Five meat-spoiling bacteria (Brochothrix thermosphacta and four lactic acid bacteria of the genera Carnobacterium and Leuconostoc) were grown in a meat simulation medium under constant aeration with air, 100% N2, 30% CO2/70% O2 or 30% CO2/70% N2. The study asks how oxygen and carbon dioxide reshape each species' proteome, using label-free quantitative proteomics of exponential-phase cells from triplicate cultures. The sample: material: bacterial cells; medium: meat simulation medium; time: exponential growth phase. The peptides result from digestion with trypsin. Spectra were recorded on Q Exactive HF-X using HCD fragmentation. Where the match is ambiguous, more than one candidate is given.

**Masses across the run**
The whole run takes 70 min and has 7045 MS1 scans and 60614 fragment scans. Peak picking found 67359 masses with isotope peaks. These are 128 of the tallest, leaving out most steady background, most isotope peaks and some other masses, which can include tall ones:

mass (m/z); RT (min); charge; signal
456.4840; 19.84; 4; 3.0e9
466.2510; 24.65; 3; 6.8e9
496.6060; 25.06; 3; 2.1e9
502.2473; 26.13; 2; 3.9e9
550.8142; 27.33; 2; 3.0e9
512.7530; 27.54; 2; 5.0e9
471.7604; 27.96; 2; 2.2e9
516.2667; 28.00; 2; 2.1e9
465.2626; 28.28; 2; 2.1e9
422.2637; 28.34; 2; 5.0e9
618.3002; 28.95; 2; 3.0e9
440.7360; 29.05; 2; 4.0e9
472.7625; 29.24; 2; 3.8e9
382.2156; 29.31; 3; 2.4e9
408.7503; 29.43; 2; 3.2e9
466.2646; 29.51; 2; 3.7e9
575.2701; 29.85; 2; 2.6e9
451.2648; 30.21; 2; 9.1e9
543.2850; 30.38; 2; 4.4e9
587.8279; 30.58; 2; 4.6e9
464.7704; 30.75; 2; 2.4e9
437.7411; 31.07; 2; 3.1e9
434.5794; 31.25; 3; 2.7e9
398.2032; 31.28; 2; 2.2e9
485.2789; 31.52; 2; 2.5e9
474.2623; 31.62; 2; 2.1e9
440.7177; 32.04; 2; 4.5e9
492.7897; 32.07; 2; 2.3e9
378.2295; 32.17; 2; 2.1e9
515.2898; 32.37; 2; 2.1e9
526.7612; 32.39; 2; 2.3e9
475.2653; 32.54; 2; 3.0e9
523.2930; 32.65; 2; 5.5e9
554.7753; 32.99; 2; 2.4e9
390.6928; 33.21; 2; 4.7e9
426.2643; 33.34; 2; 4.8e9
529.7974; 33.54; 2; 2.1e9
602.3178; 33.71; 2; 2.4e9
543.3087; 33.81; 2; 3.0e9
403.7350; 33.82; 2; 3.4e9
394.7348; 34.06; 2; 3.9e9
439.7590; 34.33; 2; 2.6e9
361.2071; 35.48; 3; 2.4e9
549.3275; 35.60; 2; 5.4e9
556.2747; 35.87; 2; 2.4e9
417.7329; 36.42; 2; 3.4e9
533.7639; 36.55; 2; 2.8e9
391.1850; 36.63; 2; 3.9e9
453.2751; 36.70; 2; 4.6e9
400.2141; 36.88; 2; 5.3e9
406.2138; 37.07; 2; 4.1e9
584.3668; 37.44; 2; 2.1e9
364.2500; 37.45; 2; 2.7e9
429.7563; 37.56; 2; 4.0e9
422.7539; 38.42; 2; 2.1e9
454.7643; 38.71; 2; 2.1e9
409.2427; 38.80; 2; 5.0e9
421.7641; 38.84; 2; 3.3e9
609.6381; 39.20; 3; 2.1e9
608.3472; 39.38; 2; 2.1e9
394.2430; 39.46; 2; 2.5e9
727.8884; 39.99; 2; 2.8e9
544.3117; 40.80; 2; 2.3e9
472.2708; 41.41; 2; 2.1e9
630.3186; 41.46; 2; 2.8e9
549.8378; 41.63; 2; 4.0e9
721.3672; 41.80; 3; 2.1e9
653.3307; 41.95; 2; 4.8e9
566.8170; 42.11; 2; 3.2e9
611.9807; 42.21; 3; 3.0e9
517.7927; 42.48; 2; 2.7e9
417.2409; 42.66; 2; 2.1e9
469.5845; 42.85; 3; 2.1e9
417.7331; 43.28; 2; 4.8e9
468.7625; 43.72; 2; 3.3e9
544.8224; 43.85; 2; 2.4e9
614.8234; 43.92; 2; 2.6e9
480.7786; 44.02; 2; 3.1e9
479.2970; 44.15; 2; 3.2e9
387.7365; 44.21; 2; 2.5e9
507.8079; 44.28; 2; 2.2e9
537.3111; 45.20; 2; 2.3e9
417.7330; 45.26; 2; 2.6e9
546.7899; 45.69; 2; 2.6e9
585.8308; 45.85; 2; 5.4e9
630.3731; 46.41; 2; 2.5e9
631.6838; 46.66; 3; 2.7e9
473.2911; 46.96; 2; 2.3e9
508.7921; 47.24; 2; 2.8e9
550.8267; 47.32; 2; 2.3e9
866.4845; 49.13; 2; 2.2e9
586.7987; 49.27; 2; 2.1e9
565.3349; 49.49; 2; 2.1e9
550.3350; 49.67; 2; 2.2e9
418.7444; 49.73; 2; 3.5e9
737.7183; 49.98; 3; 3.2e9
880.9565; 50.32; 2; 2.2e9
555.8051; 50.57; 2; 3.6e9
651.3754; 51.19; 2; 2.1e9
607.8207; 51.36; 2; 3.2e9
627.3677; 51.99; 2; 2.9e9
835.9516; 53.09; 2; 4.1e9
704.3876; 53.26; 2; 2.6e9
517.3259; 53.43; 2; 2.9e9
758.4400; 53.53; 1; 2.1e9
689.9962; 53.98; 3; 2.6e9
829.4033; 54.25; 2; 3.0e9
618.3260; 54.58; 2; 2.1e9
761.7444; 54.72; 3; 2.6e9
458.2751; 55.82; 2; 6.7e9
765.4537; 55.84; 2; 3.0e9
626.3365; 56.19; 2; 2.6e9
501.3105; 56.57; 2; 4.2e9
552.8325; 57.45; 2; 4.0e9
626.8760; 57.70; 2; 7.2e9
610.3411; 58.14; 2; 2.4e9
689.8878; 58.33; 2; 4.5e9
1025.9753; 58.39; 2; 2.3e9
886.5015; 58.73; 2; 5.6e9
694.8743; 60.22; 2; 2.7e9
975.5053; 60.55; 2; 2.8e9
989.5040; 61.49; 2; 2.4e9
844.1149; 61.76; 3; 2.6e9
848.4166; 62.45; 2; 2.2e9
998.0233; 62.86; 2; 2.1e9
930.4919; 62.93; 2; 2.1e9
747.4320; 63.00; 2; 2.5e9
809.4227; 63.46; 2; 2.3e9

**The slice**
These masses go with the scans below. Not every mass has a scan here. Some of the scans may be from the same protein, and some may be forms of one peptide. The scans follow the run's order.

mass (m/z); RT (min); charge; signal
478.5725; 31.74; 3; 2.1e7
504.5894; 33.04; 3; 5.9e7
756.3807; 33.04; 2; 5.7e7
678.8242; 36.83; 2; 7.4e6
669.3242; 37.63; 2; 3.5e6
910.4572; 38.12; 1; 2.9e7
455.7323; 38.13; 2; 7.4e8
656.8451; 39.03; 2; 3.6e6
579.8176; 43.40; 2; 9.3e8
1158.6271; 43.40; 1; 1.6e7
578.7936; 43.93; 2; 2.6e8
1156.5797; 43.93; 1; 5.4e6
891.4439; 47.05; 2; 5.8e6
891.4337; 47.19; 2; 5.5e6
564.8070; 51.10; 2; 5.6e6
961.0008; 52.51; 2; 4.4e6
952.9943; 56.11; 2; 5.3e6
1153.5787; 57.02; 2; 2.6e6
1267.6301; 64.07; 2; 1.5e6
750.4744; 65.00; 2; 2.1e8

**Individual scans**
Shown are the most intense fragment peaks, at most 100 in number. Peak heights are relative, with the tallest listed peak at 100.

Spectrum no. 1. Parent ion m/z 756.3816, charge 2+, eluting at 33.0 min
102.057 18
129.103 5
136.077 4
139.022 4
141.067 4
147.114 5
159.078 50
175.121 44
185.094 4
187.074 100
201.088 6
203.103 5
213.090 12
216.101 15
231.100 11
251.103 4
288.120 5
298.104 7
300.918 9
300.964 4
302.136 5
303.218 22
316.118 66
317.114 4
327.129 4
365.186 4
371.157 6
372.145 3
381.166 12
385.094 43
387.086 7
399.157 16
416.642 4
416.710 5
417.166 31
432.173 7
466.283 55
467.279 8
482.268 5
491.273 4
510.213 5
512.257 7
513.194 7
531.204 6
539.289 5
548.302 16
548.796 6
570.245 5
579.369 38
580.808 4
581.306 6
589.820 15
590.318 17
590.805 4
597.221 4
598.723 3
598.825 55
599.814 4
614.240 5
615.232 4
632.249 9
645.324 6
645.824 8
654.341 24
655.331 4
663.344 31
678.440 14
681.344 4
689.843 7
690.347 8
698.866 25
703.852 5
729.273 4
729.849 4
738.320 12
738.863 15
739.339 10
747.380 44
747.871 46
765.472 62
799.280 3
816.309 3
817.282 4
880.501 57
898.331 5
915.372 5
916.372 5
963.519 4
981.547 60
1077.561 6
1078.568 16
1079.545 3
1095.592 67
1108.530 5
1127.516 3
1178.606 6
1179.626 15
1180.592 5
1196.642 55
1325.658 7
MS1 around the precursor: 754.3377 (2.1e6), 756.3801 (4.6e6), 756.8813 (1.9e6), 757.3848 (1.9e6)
Suggested sequence: DAETNTDSVIYKR
Certainty: 0.99
Ions assigned: {"immonium E": 102.057, "immonium Y": 136.077, "a2": 159.078, "y1": 175.121, "b2": 187.074, "internal AE": 201.088, "internal ET-CO": 203.103, "internal ET-H2O": 213.090, "internal TN": 216.101, "internal ET": 231.100, "a3": 288.120, "b3-H2O": 298.104, "internal AET": 302.136, "y2": 303.218, "b3": 316.118, "b4-H2O": 399.157, "b4": 417.166, "y3": 466.283, "y8-H2O^2": 482.268, "y8^2": 491.273, "y9^2": 548.302, "y4": 579.369, "y10-H2O^2": 589.820, "y10-NH3^2": 590.318, "y10^2": 598.825, "b6-NH3": 615.232, "y11-H2O^2": 654.341, "y11^2": 663.344, "y5": 678.440, "y12-NH3^2": 690.347, "y12^2": 698.866, "b7-H2O": 729.273, "prec-H2O^2": 747.380, "prec-NH3^2": 747.871, "y6": 765.472, "b8-H2O": 816.309, "y7": 880.501, "b9-H2O": 915.372, "b9-NH3": 916.372, "y8": 981.547, "y9-NH3": 1078.568, "y9": 1095.592, "y10-NH3": 1179.626, "y10": 1196.642}

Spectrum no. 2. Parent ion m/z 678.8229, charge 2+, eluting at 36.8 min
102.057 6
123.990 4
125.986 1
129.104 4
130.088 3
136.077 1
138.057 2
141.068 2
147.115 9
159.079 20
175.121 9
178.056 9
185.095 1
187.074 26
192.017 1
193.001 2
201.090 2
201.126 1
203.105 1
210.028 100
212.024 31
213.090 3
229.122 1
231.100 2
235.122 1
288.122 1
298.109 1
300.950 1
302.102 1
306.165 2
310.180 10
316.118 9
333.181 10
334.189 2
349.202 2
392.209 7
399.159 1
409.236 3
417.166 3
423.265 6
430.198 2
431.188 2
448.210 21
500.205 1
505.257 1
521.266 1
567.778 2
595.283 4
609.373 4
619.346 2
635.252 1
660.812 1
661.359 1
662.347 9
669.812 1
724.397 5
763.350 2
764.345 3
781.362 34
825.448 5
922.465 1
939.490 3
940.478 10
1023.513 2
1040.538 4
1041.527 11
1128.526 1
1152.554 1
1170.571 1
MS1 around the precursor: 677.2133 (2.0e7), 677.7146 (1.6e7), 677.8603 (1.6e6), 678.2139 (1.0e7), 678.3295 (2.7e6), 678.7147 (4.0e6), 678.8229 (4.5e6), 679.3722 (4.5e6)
Compared with scan 1, the neutral mass is about 155.12 Da lighter. The peaks in common include that scan's b2, b3 and b4. Shifted by that mass, divided by the ion's charge: scan 1's y9 to 940.478 (y8 here), y10 to 1041.527 (y9 here), y10^2 to 521.266 (y9^2 here).
Suggested sequence: DAETN[+0.9840]TDSVIYK
Certainty: 0.99
Ions assigned: {"immonium E": 102.057, "y1-H2O": 129.104, "y1-NH3": 130.088, "immonium Y": 136.077, "y1": 147.115, "a2": 159.079, "b2": 187.074, "a3": 288.122, "b3-H2O": 298.109, "y2": 310.180, "b3": 316.118, "b4-H2O": 399.159, "b4": 417.166, "y3": 423.265, "y9^2": 521.266, "y5": 609.373, "prec-H2O^2": 669.812, "y6": 724.397, "y7": 825.448, "y8-H2O": 922.465, "y8": 940.478, "y9-H2O": 1023.513, "y9": 1041.527, "y10-H2O": 1152.554, "y10": 1170.571}

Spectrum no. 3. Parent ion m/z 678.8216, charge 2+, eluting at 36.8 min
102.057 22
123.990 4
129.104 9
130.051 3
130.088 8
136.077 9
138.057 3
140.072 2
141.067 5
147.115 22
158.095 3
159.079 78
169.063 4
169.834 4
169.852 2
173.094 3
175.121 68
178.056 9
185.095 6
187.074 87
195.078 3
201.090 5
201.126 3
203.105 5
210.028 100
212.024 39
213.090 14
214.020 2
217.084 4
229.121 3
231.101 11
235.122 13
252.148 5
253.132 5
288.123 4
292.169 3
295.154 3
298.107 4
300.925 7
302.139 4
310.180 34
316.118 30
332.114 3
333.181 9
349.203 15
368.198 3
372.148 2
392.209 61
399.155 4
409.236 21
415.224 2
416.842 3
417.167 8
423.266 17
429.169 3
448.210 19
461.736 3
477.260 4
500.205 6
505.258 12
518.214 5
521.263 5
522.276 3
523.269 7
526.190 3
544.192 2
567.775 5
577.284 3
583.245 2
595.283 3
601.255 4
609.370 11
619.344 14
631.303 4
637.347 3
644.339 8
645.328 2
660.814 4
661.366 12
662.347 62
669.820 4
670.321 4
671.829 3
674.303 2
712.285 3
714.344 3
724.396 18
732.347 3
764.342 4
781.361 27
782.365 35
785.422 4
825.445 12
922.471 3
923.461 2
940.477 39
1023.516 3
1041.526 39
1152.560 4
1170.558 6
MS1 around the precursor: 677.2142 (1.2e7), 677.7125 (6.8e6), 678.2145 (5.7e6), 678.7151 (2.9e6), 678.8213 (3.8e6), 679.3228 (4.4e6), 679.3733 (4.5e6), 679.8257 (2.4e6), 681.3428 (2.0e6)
The same precursor as scan 2 and at about the same time. Shared peaks include scan 2's y3, y5, y6, y7, y8, y9, y9^2 and y10.
Suggested sequence: DAETN[+0.9840]TDSVIYK
Certainty: 0.99
Ions assigned: {"immonium E": 102.057, "y1-H2O": 129.104, "y1-NH3": 130.088, "immonium Y": 136.077, "y1": 147.115, "a2": 159.079, "b2-H2O": 169.063, "b2": 187.074, "a3": 288.123, "y2-H2O": 292.169, "b3-H2O": 298.107, "internal AET": 302.139, "y2": 310.180, "b3": 316.118, "internal N[+0.9840]TD": 332.114, "b4-H2O": 399.155, "internal DSVI": 415.224, "b4": 417.167, "y3": 423.266, "y8-H2O^2": 461.736, "y9^2": 521.263, "y5": 609.370, "prec-H2O^2": 669.820, "prec-H2O^2+i": 670.321, "y6": 724.396, "y7": 825.445, "y8-H2O": 922.471, "y8": 940.477, "y9-H2O": 1023.516, "y9": 1041.526, "y10-H2O": 1152.560, "y10": 1170.558}

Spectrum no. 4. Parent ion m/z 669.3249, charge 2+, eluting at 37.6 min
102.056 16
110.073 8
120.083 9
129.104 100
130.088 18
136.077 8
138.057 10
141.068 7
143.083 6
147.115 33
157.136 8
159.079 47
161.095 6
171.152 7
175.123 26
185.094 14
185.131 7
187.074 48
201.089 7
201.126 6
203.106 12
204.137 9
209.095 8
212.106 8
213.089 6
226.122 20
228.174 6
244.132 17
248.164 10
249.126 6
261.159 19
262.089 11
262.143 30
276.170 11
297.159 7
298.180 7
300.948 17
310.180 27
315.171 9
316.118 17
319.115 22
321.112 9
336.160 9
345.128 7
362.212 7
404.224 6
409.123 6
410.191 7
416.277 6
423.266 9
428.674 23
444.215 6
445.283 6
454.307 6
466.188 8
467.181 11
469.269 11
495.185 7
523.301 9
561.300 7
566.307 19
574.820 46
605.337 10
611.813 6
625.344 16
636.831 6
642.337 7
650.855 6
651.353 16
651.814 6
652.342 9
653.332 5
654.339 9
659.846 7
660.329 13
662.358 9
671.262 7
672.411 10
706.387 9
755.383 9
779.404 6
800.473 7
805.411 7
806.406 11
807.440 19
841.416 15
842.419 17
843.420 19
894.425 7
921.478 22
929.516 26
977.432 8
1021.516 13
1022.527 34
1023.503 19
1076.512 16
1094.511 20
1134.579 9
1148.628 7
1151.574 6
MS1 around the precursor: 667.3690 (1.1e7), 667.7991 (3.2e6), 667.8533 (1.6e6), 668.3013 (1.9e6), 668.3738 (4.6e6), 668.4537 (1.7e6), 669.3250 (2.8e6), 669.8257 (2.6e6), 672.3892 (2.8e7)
Compared with scan 3, this peptide measures about 18.99 Da lighter. Shared peaks include scan 3's b2, b3, y1, y2 and y3. Moved by the same mass: that scan's y8 to 921.478, y9 to 1022.527, y10 to 1151.574.
Suggested sequence: DAETNTD[-18.0106]SVIYK
Certainty: 0.50
Runners-up: DAETNTDS[-18.0106]VIYK, 0.30; DAETNT[-18.0106]DSVIYK, 0.10
The site of the modification is ambiguous.
Ions assigned, taking the likeliest candidate: {"immonium E": 102.056, "y1-H2O": 129.104, "y1-NH3": 130.088, "immonium Y": 136.077, "y1": 147.115, "a2": 159.079, "b2": 187.074, "y2": 310.180, "b3": 316.118, "y7^2": 404.224, "y3": 423.266, "y11^2": 611.813, "y6": 706.387, "y7": 807.440, "y8": 921.478, "y9": 1022.527, "y10": 1151.574}

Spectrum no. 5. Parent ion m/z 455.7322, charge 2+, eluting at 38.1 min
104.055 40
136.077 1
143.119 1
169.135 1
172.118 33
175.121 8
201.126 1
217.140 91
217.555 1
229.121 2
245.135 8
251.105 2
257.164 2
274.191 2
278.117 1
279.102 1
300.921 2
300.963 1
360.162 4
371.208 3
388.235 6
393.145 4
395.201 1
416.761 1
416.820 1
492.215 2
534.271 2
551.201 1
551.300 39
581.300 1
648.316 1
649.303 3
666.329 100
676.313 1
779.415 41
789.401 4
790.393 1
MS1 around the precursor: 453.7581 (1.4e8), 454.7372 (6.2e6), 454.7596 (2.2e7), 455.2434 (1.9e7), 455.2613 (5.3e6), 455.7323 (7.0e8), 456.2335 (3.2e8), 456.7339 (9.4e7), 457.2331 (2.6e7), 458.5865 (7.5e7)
Suggested sequence: MLDYNVR
Certainty: 0.99
Ions assigned: {"immonium M": 104.055, "immonium Y": 136.077, "y1": 175.121, "internal LD-CO": 201.126, "a2": 217.140, "internal LD": 229.121, "b2": 245.135, "internal DY-CO": 251.105, "y2-NH3": 257.164, "y2": 274.191, "internal YN": 278.117, "internal DY": 279.102, "b3": 360.162, "y3-NH3": 371.208, "y3": 388.235, "internal DYN": 393.145, "internal DYNV": 492.215, "y4-NH3": 534.271, "y4": 551.300, "y5-H2O": 648.316, "y5-NH3": 649.303, "y5": 666.329, "y6": 779.415}

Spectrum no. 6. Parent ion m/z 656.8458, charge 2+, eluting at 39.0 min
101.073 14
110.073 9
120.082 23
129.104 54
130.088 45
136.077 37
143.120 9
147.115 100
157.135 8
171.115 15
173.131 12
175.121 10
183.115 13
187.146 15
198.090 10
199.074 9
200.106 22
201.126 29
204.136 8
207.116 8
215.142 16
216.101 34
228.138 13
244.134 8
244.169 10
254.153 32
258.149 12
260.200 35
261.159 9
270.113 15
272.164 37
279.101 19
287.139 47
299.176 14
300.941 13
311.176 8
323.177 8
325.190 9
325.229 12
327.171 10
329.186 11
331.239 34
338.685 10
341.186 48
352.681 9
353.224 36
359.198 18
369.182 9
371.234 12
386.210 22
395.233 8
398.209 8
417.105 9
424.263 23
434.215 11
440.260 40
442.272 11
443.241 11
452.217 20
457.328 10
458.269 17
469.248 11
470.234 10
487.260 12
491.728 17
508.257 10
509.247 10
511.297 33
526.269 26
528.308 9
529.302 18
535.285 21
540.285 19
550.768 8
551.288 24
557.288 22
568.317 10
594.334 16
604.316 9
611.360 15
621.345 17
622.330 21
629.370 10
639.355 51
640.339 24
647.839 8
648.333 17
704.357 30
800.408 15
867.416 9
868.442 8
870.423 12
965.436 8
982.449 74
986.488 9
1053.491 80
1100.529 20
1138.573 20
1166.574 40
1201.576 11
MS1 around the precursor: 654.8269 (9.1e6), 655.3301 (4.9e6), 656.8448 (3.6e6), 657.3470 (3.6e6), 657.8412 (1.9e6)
Suggested sequence: RSAQNFYDAIK
Certainty: 0.99
Ions assigned: {"immonium Q": 101.073, "immonium F": 120.082, "y1-H2O": 129.104, "y1-NH3": 130.088, "immonium Y": 136.077, "y1": 147.115, "y2": 260.200, "internal SAQ": 287.139, "y3": 331.239, "b6^2": 352.681, "b7^2": 434.215, "b4": 443.241, "b8^2": 491.728, "y9-H2O^2": 526.269, "b5": 557.288, "prec-H2O^2": 647.839, "prec-NH3^2": 648.333, "b6": 704.357, "b7": 867.416, "b8": 982.449, "b9": 1053.491, "y10-H2O": 1138.573, "b10": 1166.574}

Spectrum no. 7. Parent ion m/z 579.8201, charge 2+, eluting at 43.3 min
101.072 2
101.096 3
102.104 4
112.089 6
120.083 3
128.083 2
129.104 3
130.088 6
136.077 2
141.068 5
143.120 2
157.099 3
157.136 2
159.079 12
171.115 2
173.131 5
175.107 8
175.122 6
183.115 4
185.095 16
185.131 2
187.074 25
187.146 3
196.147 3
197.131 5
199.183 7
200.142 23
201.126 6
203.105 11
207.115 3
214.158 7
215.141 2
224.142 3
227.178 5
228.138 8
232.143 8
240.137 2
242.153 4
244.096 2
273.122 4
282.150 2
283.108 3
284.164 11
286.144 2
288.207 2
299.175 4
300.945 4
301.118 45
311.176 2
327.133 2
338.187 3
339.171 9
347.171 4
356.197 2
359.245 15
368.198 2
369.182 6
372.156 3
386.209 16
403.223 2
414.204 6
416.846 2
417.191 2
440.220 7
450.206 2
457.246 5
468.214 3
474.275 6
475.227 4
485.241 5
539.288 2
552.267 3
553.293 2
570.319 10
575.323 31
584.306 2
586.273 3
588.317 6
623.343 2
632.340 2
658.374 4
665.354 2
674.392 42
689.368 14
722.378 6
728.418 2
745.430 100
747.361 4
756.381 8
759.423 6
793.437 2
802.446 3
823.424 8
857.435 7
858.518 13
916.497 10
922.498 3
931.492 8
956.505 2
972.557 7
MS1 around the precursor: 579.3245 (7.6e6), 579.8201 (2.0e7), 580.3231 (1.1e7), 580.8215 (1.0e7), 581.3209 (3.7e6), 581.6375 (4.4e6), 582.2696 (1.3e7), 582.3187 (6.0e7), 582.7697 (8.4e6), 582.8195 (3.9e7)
Suggested sequence: GENIAVTDALR
Certainty: 0.99
Ions assigned: {"immonium R-NH3": 112.089, "internal AV-CO": 143.120, "internal IA-CO": 157.136, "a2": 159.079, "internal AV": 171.115, "internal VT-CO": 173.131, "y1": 175.122, "internal VT-H2O": 183.115, "internal IA": 185.131, "b2": 187.074, "internal NI-CO": 200.142, "internal VT": 201.126, "internal NI": 228.138, "internal EN": 244.096, "a3": 273.122, "b3-H2O": 283.108, "y2": 288.207, "internal NIA": 299.175, "b3": 301.118, "y3": 359.245, "a4": 386.209, "b4": 414.204, "y4-NH3": 457.246, "b5-NH3": 468.214, "y4": 474.275, "b5": 485.241, "y5": 575.323, "b6": 584.306, "y6": 674.392, "y7": 745.430, "y8": 858.518, "y9": 972.557}

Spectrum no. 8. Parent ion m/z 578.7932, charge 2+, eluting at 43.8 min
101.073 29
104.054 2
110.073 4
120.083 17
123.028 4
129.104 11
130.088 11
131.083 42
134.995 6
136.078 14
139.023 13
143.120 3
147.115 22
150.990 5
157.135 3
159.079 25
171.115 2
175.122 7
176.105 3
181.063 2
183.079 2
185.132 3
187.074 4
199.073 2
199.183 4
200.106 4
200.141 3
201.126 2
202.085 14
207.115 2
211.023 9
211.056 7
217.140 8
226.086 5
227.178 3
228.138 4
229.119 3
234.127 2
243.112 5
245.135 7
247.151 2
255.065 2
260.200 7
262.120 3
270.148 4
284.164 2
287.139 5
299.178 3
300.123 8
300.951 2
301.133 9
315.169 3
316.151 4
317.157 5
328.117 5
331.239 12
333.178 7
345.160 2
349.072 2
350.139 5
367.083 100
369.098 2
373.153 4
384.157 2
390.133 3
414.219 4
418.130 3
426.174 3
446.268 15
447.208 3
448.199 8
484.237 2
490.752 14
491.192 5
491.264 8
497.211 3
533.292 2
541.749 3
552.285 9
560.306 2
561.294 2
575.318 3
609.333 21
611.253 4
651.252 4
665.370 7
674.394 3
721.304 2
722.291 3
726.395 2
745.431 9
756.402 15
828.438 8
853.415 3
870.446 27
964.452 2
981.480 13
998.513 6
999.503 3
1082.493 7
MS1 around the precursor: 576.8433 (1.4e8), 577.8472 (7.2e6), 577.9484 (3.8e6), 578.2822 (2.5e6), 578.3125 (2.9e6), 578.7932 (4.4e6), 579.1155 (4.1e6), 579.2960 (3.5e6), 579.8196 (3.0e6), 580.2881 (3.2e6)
Against scan 6, the neutral mass is about 156.11 Da lighter. The peaks in common include scan 6's y1, y2 and y3. Shifted by that mass: scan 6's b4 to 287.139 (b3 here).
Suggested sequence: SAQNFYDAIK
Certainty: 0.99
Ions assigned: {"immonium Q": 101.073, "immonium F": 120.083, "y1-H2O": 129.104, "y1-NH3": 130.088, "a2": 131.083, "immonium Y": 136.078, "y1": 147.115, "b2": 159.079, "y2": 260.200, "b3": 287.139, "y3": 331.239, "internal YDA": 350.139, "b4-NH3": 384.157, "internal FYD": 426.174, "y4": 446.268, "y8-H2O^2": 490.752, "internal FYDA": 497.211, "y5": 609.333, "y6": 756.402, "y7-NH3": 853.415, "y7": 870.446, "y8-NH3": 981.480, "y8": 998.513}

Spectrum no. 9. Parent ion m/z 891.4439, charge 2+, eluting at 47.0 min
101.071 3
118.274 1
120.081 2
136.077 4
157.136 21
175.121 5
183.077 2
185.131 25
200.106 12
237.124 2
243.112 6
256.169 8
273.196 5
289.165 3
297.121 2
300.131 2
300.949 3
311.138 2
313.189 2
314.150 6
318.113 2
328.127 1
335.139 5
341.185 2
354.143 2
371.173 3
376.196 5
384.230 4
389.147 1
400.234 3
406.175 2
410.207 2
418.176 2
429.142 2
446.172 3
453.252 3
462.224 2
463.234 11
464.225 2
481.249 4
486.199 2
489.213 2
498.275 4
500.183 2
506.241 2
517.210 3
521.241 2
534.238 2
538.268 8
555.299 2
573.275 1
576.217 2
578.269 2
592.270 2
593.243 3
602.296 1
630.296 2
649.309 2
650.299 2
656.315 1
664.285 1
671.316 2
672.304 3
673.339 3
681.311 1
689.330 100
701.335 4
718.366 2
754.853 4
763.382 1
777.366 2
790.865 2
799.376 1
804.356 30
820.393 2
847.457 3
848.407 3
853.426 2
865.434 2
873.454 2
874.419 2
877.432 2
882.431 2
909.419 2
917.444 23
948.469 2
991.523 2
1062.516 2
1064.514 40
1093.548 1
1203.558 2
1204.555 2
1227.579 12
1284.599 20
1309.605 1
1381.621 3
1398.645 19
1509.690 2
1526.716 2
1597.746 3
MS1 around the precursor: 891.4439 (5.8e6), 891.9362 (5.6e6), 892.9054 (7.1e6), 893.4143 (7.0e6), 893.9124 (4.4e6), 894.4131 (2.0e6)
Suggested sequence: AIAQNGYFLDPESSNR
Certainty: 0.99
Ions assigned: {"immonium Q": 101.071, "immonium F": 120.081, "immonium Y": 136.077, "a2": 157.136, "y1": 175.121, "b2": 185.131, "internal AQ": 200.106, "internal QN": 243.112, "b3": 256.169, "y2": 289.165, "internal IAQ": 313.189, "internal AQN": 314.150, "internal NGY": 335.139, "internal AQNG": 371.173, "y3": 376.196, "b4": 384.230, "y4": 463.234, "b5-NH3": 481.249, "b5": 498.275, "b6-NH3": 538.268, "b6": 555.299, "y5": 592.270, "y6-H2O": 671.316, "y6-NH3": 672.304, "y6": 689.330, "b7-NH3": 701.335, "b7": 718.366, "y13-H2O^2": 754.853, "y14-NH3^2": 790.865, "y14^2": 799.376, "y7": 804.356, "b8-NH3": 848.407, "b8": 865.434, "prec-H2O^2": 882.431, "y8": 917.444, "y9": 1064.514, "b10": 1093.548, "y10": 1227.579, "y11": 1284.599, "y12-NH3": 1381.621, "y12": 1398.645, "y13-NH3": 1509.690, "y13": 1526.716, "y14": 1597.746}

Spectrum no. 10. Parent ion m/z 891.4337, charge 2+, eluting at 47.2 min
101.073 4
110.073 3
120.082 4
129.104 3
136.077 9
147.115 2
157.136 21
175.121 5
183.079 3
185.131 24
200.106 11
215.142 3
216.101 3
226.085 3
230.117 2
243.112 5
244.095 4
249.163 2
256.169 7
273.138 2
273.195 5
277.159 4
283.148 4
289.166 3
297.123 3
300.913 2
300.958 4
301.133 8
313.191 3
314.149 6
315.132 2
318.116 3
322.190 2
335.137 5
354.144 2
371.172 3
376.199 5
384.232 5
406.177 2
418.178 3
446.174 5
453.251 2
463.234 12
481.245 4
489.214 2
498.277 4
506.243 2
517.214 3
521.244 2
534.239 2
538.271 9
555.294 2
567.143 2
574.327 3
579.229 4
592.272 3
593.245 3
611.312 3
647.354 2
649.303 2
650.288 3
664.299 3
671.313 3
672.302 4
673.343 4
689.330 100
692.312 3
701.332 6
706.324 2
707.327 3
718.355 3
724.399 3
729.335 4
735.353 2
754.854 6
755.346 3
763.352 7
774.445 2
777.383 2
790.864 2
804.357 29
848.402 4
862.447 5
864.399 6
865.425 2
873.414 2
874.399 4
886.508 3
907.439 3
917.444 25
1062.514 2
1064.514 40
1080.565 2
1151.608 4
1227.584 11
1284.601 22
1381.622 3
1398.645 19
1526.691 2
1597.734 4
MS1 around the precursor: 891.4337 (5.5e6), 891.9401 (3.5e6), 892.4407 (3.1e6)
The same precursor as scan 9 and at about the same time. Recurring here: scan 9's y7, y8, y9, y10, y11, y12, y13 and y14.
Suggested sequence: AIAQNGYFLDPESSNR
Certainty: 0.99
Ions assigned: {"immonium Q": 101.073, "immonium F": 120.082, "immonium Y": 136.077, "a2": 157.136, "y1": 175.121, "b2": 185.131, "internal AQ": 200.106, "internal QN": 243.112, "b3": 256.169, "y2": 289.166, "internal IAQ": 313.191, "internal AQN": 314.149, "internal NGY": 335.137, "internal AQNG": 371.172, "y3": 376.199, "b4": 384.232, "y4": 463.234, "b5-NH3": 481.245, "b5": 498.277, "b6-NH3": 538.271, "b6": 555.294, "y5": 592.272, "y6-H2O": 671.313, "y6-NH3": 672.302, "y6": 689.330, "b7-NH3": 701.332, "b7": 718.355, "y13-H2O^2": 754.854, "y13-NH3^2": 755.346, "y14-NH3^2": 790.864, "y7": 804.357, "b8-NH3": 848.402, "b8": 865.425, "y8": 917.444, "y9": 1064.514, "y10": 1227.584, "y11": 1284.601, "y12-NH3": 1381.622, "y12": 1398.645, "y13": 1526.691, "y14": 1597.734}

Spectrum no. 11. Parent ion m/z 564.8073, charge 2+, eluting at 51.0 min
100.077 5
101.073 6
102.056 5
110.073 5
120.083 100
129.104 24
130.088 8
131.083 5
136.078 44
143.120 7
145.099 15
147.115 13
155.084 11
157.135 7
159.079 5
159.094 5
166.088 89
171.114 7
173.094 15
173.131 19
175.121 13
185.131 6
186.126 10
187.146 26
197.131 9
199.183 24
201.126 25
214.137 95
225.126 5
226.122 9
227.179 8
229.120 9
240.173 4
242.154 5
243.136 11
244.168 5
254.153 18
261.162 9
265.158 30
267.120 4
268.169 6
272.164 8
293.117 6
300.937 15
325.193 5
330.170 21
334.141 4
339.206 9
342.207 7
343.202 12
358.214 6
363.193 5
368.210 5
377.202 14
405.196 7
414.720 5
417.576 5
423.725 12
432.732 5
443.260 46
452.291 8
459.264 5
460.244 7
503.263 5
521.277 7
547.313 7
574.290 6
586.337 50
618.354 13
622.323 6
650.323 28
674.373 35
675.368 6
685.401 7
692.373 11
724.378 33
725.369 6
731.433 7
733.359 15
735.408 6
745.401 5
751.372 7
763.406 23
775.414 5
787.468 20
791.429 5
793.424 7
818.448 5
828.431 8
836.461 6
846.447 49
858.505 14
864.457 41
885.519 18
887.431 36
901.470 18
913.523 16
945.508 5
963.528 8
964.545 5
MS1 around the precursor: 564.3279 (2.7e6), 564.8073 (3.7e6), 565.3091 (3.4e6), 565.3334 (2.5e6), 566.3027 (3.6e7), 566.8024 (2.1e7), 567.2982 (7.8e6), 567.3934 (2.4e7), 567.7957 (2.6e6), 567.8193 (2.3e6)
Suggested sequence: ATGKYEITVF
Certainty: 0.99
Ions assigned: {"immonium E": 102.056, "immonium F": 120.083, "immonium Y": 136.078, "a2": 145.099, "b2-H2O": 155.084, "y1": 166.088, "b2": 173.094, "y2": 265.158, "b4": 358.214, "b8-H2O^2": 423.725, "b8^2": 432.732, "b5-H2O": 503.263, "b5": 521.277, "a6": 622.323, "b6": 650.323, "a7": 735.408, "b7-H2O": 745.401, "b7": 763.406, "a8": 836.461, "b8-H2O": 846.447, "b8": 864.457, "b9-H2O": 945.508, "b9": 963.528}

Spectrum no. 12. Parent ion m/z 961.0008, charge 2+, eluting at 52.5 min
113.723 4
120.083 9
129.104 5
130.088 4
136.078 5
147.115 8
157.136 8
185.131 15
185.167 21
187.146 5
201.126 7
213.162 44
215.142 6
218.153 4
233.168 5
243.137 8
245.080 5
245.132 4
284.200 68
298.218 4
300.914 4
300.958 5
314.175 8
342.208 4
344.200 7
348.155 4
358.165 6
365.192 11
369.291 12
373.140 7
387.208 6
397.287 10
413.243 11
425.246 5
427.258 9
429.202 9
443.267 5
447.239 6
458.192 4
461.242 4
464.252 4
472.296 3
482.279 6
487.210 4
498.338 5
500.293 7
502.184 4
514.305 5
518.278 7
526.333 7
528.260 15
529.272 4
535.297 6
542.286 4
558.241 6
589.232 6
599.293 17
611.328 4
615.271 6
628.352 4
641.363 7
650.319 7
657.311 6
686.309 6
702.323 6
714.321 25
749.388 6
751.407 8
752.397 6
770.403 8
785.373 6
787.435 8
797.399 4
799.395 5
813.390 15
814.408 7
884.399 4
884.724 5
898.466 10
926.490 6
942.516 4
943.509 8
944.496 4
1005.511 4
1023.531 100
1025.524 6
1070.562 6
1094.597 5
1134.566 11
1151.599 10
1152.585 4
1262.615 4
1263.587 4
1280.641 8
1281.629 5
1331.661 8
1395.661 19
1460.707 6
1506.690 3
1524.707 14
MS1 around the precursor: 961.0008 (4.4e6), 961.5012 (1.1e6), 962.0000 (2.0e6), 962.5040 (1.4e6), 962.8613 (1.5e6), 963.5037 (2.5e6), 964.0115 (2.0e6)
Suggested sequence: VLALEDEQPIVDAYM[+15.9949]AK
Certainty: 0.99
Ions assigned: {"y1-H2O": 129.104, "y1-NH3": 130.088, "immonium Y": 136.078, "y1": 147.115, "internal LA-CO": 157.136, "internal LA": 185.131, "a2": 185.167, "y2-NH3": 201.126, "b2": 213.162, "internal LE-CO": 215.142, "y2": 218.153, "internal LE": 243.137, "internal ED": 245.080, "b3": 284.200, "internal LAL": 298.218, "internal ALE": 314.175, "internal LED": 358.165, "y3": 365.192, "a4": 369.291, "internal DEQ": 373.140, "b4": 397.287, "internal PIVD": 425.246, "internal LALE": 427.258, "internal ALED": 429.202, "internal LEDE": 487.210, "a5": 498.338, "internal EDEQ": 502.184, "b5": 526.333, "y4": 528.260, "y5-CH4SO": 535.297, "y5": 599.293, "b6": 641.363, "y6-CH4SO": 650.319, "y6": 714.321, "y7-CH4SO": 749.388, "b7-H2O": 752.397, "b7": 770.403, "y7": 813.390, "b8": 898.466, "y8": 926.490, "y9-H2O": 1005.511, "y9": 1023.531, "y10-NH3": 1134.566, "y10": 1151.599, "y11-H2O": 1262.615, "y11": 1280.641, "y12-CH4SO": 1331.661, "y12": 1395.661, "y13-CH4SO": 1460.707, "y13-H2O": 1506.690, "y13": 1524.707}

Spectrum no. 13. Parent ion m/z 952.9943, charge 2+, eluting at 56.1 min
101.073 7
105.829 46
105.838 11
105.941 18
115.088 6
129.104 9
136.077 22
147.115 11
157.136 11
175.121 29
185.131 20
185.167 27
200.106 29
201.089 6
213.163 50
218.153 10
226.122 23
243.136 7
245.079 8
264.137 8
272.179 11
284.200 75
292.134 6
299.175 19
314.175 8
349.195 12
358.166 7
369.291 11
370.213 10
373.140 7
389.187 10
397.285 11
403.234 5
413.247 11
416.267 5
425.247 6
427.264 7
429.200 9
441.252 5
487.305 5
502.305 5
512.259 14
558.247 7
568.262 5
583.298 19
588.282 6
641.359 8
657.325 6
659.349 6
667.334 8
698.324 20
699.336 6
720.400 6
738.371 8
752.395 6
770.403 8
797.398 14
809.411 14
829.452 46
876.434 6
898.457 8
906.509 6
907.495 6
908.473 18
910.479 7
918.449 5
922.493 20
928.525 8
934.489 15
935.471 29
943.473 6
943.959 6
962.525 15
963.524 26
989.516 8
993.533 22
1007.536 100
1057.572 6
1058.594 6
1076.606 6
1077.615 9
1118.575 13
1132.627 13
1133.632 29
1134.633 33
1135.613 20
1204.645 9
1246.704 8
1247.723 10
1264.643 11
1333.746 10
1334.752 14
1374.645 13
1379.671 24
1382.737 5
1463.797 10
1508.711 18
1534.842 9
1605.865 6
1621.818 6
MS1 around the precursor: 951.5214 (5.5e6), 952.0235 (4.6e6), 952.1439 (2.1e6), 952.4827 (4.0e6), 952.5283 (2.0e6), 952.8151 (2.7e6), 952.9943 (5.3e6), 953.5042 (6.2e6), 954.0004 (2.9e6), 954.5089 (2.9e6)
Compared with scan 12, this peptide measures about 16.01 Da lighter. Recurring here: that scan's b2, b3, b4, b6, b7, b8, y1 and y2. Shifted by that mass: that scan's y4 to 512.259, y6 to 698.324, y8 to 910.479, y9 to 1007.536, y11 to 1264.643.
Suggested sequence: VLALEDEQPIVDAYMAK
Certainty: 0.90
Ions assigned: {"immonium Q": 101.073, "y1-H2O": 129.104, "immonium Y": 136.077, "y1": 147.115, "a2": 185.167, "b2": 213.163, "y2": 218.153, "b3": 284.200, "internal ALE": 314.175, "y3": 349.195, "internal LED": 358.166, "a4": 369.291, "internal DEQ": 373.140, "b4": 397.285, "internal PIVD": 425.247, "internal ALED": 429.200, "y4": 512.259, "y5": 583.298, "b6": 641.359, "internal PIVDAY": 659.349, "y6": 698.324, "b7-H2O": 752.395, "b7": 770.403, "y7": 797.398, "b8": 898.457, "y8": 910.479, "y9-H2O": 989.516, "y9": 1007.536, "y10-NH3": 1118.575, "y11": 1264.643, "y12": 1379.671, "y13": 1508.711}
Probably co-isolated: AQVAAESLGLGSVTMAGALR (2+, m/z 951.52): y1 175.121, b2 200.106, b3 299.175, b4 370.213, y4 416.267, b5 441.252, y5 487.305, b7 657.325, y10 962.525, y12 1132.627

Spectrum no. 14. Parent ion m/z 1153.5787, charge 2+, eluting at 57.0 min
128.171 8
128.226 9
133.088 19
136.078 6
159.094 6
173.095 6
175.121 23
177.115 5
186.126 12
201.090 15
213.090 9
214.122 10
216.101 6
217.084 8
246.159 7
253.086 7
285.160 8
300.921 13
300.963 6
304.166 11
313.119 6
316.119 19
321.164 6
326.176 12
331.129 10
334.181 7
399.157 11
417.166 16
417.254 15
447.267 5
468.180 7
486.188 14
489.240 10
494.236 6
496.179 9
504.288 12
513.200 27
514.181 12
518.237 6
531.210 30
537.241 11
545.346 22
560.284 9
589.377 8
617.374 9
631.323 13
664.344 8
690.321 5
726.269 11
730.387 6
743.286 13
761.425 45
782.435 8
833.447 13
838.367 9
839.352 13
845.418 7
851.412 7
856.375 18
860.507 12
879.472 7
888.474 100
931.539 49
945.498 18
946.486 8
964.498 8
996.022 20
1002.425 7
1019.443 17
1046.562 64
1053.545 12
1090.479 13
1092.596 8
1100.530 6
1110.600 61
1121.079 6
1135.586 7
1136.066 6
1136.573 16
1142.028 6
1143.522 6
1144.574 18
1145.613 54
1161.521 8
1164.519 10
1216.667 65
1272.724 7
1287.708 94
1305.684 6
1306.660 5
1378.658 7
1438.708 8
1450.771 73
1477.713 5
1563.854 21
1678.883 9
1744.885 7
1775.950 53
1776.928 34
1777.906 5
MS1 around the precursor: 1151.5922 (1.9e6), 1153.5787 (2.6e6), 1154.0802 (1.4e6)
Suggested sequence: AEDTNPDLYAAVDAVSEKLER
Certainty: 0.99
Ions assigned: {"immonium Y": 136.078, "a2": 173.095, "y1": 175.121, "b2": 201.090, "internal PD": 213.090, "internal TN": 216.101, "internal DT": 217.084, "y2": 304.166, "internal DTN-H2O": 313.119, "b3": 316.119, "internal PDL": 326.176, "internal DTN": 331.129, "b4-H2O": 399.157, "b4": 417.166, "y3": 417.254, "internal PDLY": 489.240, "b5-H2O": 513.200, "b5-NH3": 514.181, "b5": 531.210, "y4": 545.346, "b7-NH3": 726.269, "b7": 743.286, "y6": 761.425, "y14^2": 782.435, "b8-H2O": 838.367, "b8-NH3": 839.352, "b8": 856.375, "y7": 860.507, "y16-H2O^2": 879.472, "y16^2": 888.474, "y8": 931.539, "y17^2": 945.498, "y18^2": 996.022, "b9-NH3": 1002.425, "b9": 1019.443, "y9": 1046.562, "y19^2": 1053.545, "b10": 1090.479, "b11-H2O": 1143.522, "prec-H2O^2": 1144.574, "b11": 1161.521, "y11": 1216.667, "y12": 1287.708, "y13": 1450.771, "y14": 1563.854, "y15": 1678.883, "y16": 1775.950}

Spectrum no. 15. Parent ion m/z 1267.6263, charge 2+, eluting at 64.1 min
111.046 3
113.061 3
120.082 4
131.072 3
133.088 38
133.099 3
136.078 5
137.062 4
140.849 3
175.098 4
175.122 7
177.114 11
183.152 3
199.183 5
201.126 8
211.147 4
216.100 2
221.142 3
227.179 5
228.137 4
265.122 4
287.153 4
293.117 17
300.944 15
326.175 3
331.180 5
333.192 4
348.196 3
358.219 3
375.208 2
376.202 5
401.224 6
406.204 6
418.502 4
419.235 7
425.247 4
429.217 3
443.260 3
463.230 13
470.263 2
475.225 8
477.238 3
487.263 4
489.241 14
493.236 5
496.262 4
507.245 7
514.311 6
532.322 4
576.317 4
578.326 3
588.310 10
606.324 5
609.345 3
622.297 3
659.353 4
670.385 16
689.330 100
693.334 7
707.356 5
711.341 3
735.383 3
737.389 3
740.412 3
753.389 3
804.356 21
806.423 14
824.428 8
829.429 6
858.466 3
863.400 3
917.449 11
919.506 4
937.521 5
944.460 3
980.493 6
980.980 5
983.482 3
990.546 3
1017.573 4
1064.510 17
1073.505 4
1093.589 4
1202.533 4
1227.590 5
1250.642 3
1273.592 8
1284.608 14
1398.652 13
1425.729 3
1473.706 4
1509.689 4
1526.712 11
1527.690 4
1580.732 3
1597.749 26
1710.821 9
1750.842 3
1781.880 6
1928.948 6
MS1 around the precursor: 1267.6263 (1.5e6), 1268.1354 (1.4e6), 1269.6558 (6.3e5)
Relative to scan 9, the neutral mass is about 752.36 Da heavier. The peaks in common include scan 9's y7, y8, y9, y10, y11, y12, y13 and y14. Moved by the same mass: scan 9's b5 to 1250.642 (b11 here).
Suggested sequence: YEITVFAIAQNGYFLDPESSNR
Certainty: 0.99
Ions assigned: {"immonium F": 120.082, "immonium Y": 136.078, "y1": 175.122, "internal TV": 201.126, "a2": 265.122, "b2": 293.117, "internal LDP": 326.175, "internal TVF": 348.196, "y3": 376.202, "b3": 406.204, "internal TVFA": 419.235, "internal EITV": 443.260, "y4": 463.230, "b4-H2O": 489.241, "b4": 507.245, "a5": 578.326, "b5-H2O": 588.310, "b5": 606.324, "y6": 689.330, "b6-H2O": 735.383, "b6": 753.389, "y7": 804.356, "b7-H2O": 806.423, "b7": 824.428, "y8": 917.449, "b8-H2O": 919.506, "b8": 937.521, "b9-H2O": 990.546, "y9": 1064.510, "y10": 1227.590, "b11": 1250.642, "y11": 1284.608, "y12": 1398.652, "y13-NH3": 1509.689, "y13": 1526.712, "y14-NH3": 1580.732, "y14": 1597.749, "y15": 1710.821, "y16": 1781.880, "y17": 1928.948}

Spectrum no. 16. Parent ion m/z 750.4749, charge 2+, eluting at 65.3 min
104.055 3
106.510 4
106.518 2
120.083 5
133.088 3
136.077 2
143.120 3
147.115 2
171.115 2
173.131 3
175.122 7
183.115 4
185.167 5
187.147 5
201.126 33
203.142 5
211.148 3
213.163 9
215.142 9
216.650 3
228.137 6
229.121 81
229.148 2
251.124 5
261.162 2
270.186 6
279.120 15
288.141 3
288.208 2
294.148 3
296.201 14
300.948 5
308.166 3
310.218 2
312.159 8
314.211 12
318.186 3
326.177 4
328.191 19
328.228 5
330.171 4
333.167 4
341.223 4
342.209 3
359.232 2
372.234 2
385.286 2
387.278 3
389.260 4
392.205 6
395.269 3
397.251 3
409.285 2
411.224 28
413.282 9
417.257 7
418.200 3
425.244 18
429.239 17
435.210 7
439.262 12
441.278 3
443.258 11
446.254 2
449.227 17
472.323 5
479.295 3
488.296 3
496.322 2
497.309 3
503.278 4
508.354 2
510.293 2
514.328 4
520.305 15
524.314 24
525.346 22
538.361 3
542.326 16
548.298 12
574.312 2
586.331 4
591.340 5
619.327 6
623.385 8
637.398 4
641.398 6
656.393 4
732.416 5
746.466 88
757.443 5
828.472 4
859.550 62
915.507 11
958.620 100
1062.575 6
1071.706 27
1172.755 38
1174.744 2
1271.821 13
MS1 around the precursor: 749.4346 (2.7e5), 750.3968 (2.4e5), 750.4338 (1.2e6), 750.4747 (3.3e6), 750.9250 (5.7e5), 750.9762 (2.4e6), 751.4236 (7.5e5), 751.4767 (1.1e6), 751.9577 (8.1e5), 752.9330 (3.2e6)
Suggested sequence: VEVTIVLPYVVLR
Certainty: 0.99
Ions assigned: {"immonium Y": 136.077, "y1": 175.122, "internal IV-CO": 185.167, "internal TI-CO": 187.147, "a2": 201.126, "internal LP": 211.148, "internal IV": 213.163, "internal TI": 215.142, "b2": 229.121, "y2": 288.208, "internal VTI-H2O": 296.201, "internal VLP": 310.218, "internal EVT-H2O": 312.159, "internal VTI": 314.211, "b3": 328.191, "internal EVT": 330.171, "y3": 387.278, "internal VTIV": 413.282, "b4": 429.239, "internal EVTI": 443.258, "a5": 514.328, "b5-H2O": 524.314, "b5": 542.326, "b6-H2O": 623.385, "b6": 641.398, "y6": 746.466, "y7": 859.550, "y8": 958.620, "y9": 1071.706, "y10": 1172.755, "y11": 1271.821}

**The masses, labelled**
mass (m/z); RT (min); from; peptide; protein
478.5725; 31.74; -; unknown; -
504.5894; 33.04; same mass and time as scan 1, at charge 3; DAETNTDSVIYKR; raiA
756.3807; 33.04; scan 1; DAETNTDSVIYKR; raiA
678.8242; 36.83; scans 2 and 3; DAETN[+0.9840]TDSVIYK; raiA
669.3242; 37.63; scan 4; DAETNTD[-18.0106]SVIYK (site uncertain); raiA
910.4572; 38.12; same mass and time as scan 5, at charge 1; MLDYNVR; raiA
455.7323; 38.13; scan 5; MLDYNVR; raiA
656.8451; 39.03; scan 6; RSAQNFYDAIK; ddl
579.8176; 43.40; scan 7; GENIAVTDALR; raiA
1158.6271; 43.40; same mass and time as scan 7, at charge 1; GENIAVTDALR; raiA
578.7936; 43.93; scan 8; SAQNFYDAIK; ddl
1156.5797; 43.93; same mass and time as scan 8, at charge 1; SAQNFYDAIK; ddl
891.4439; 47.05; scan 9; AIAQNGYFLDPESSNR; ddl
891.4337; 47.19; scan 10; AIAQNGYFLDPESSNR; ddl
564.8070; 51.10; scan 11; ATGKYEITVF; ddl
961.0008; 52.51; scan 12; VLALEDEQPIVDAYM[+15.9949]AK; ddl
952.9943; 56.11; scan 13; VLALEDEQPIVDAYMAK; ddl
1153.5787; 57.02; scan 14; AEDTNPDLYAAVDAVSEKLER; raiA
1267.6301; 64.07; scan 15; YEITVFAIAQNGYFLDPESSNR; ddl
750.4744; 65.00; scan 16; VEVTIVLPYVVLR; raiA

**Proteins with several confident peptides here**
- Scans 1, 2, 3, 4, 5, 7, 14 and 16: 6 peptides of Ribosome hibernation promoting factor (raiA, A0AB35G175). These scans cover residues 1-18, 53-86 and 157-169 of its 182 residues.
- Scans 6, 8, 9, 10, 11, 12, 13 and 15: 6 peptides of D-alanine--D-alanine ligase (ddl, A0A9Q3SWR8). These scans cover residues 22-75 of its 377 residues.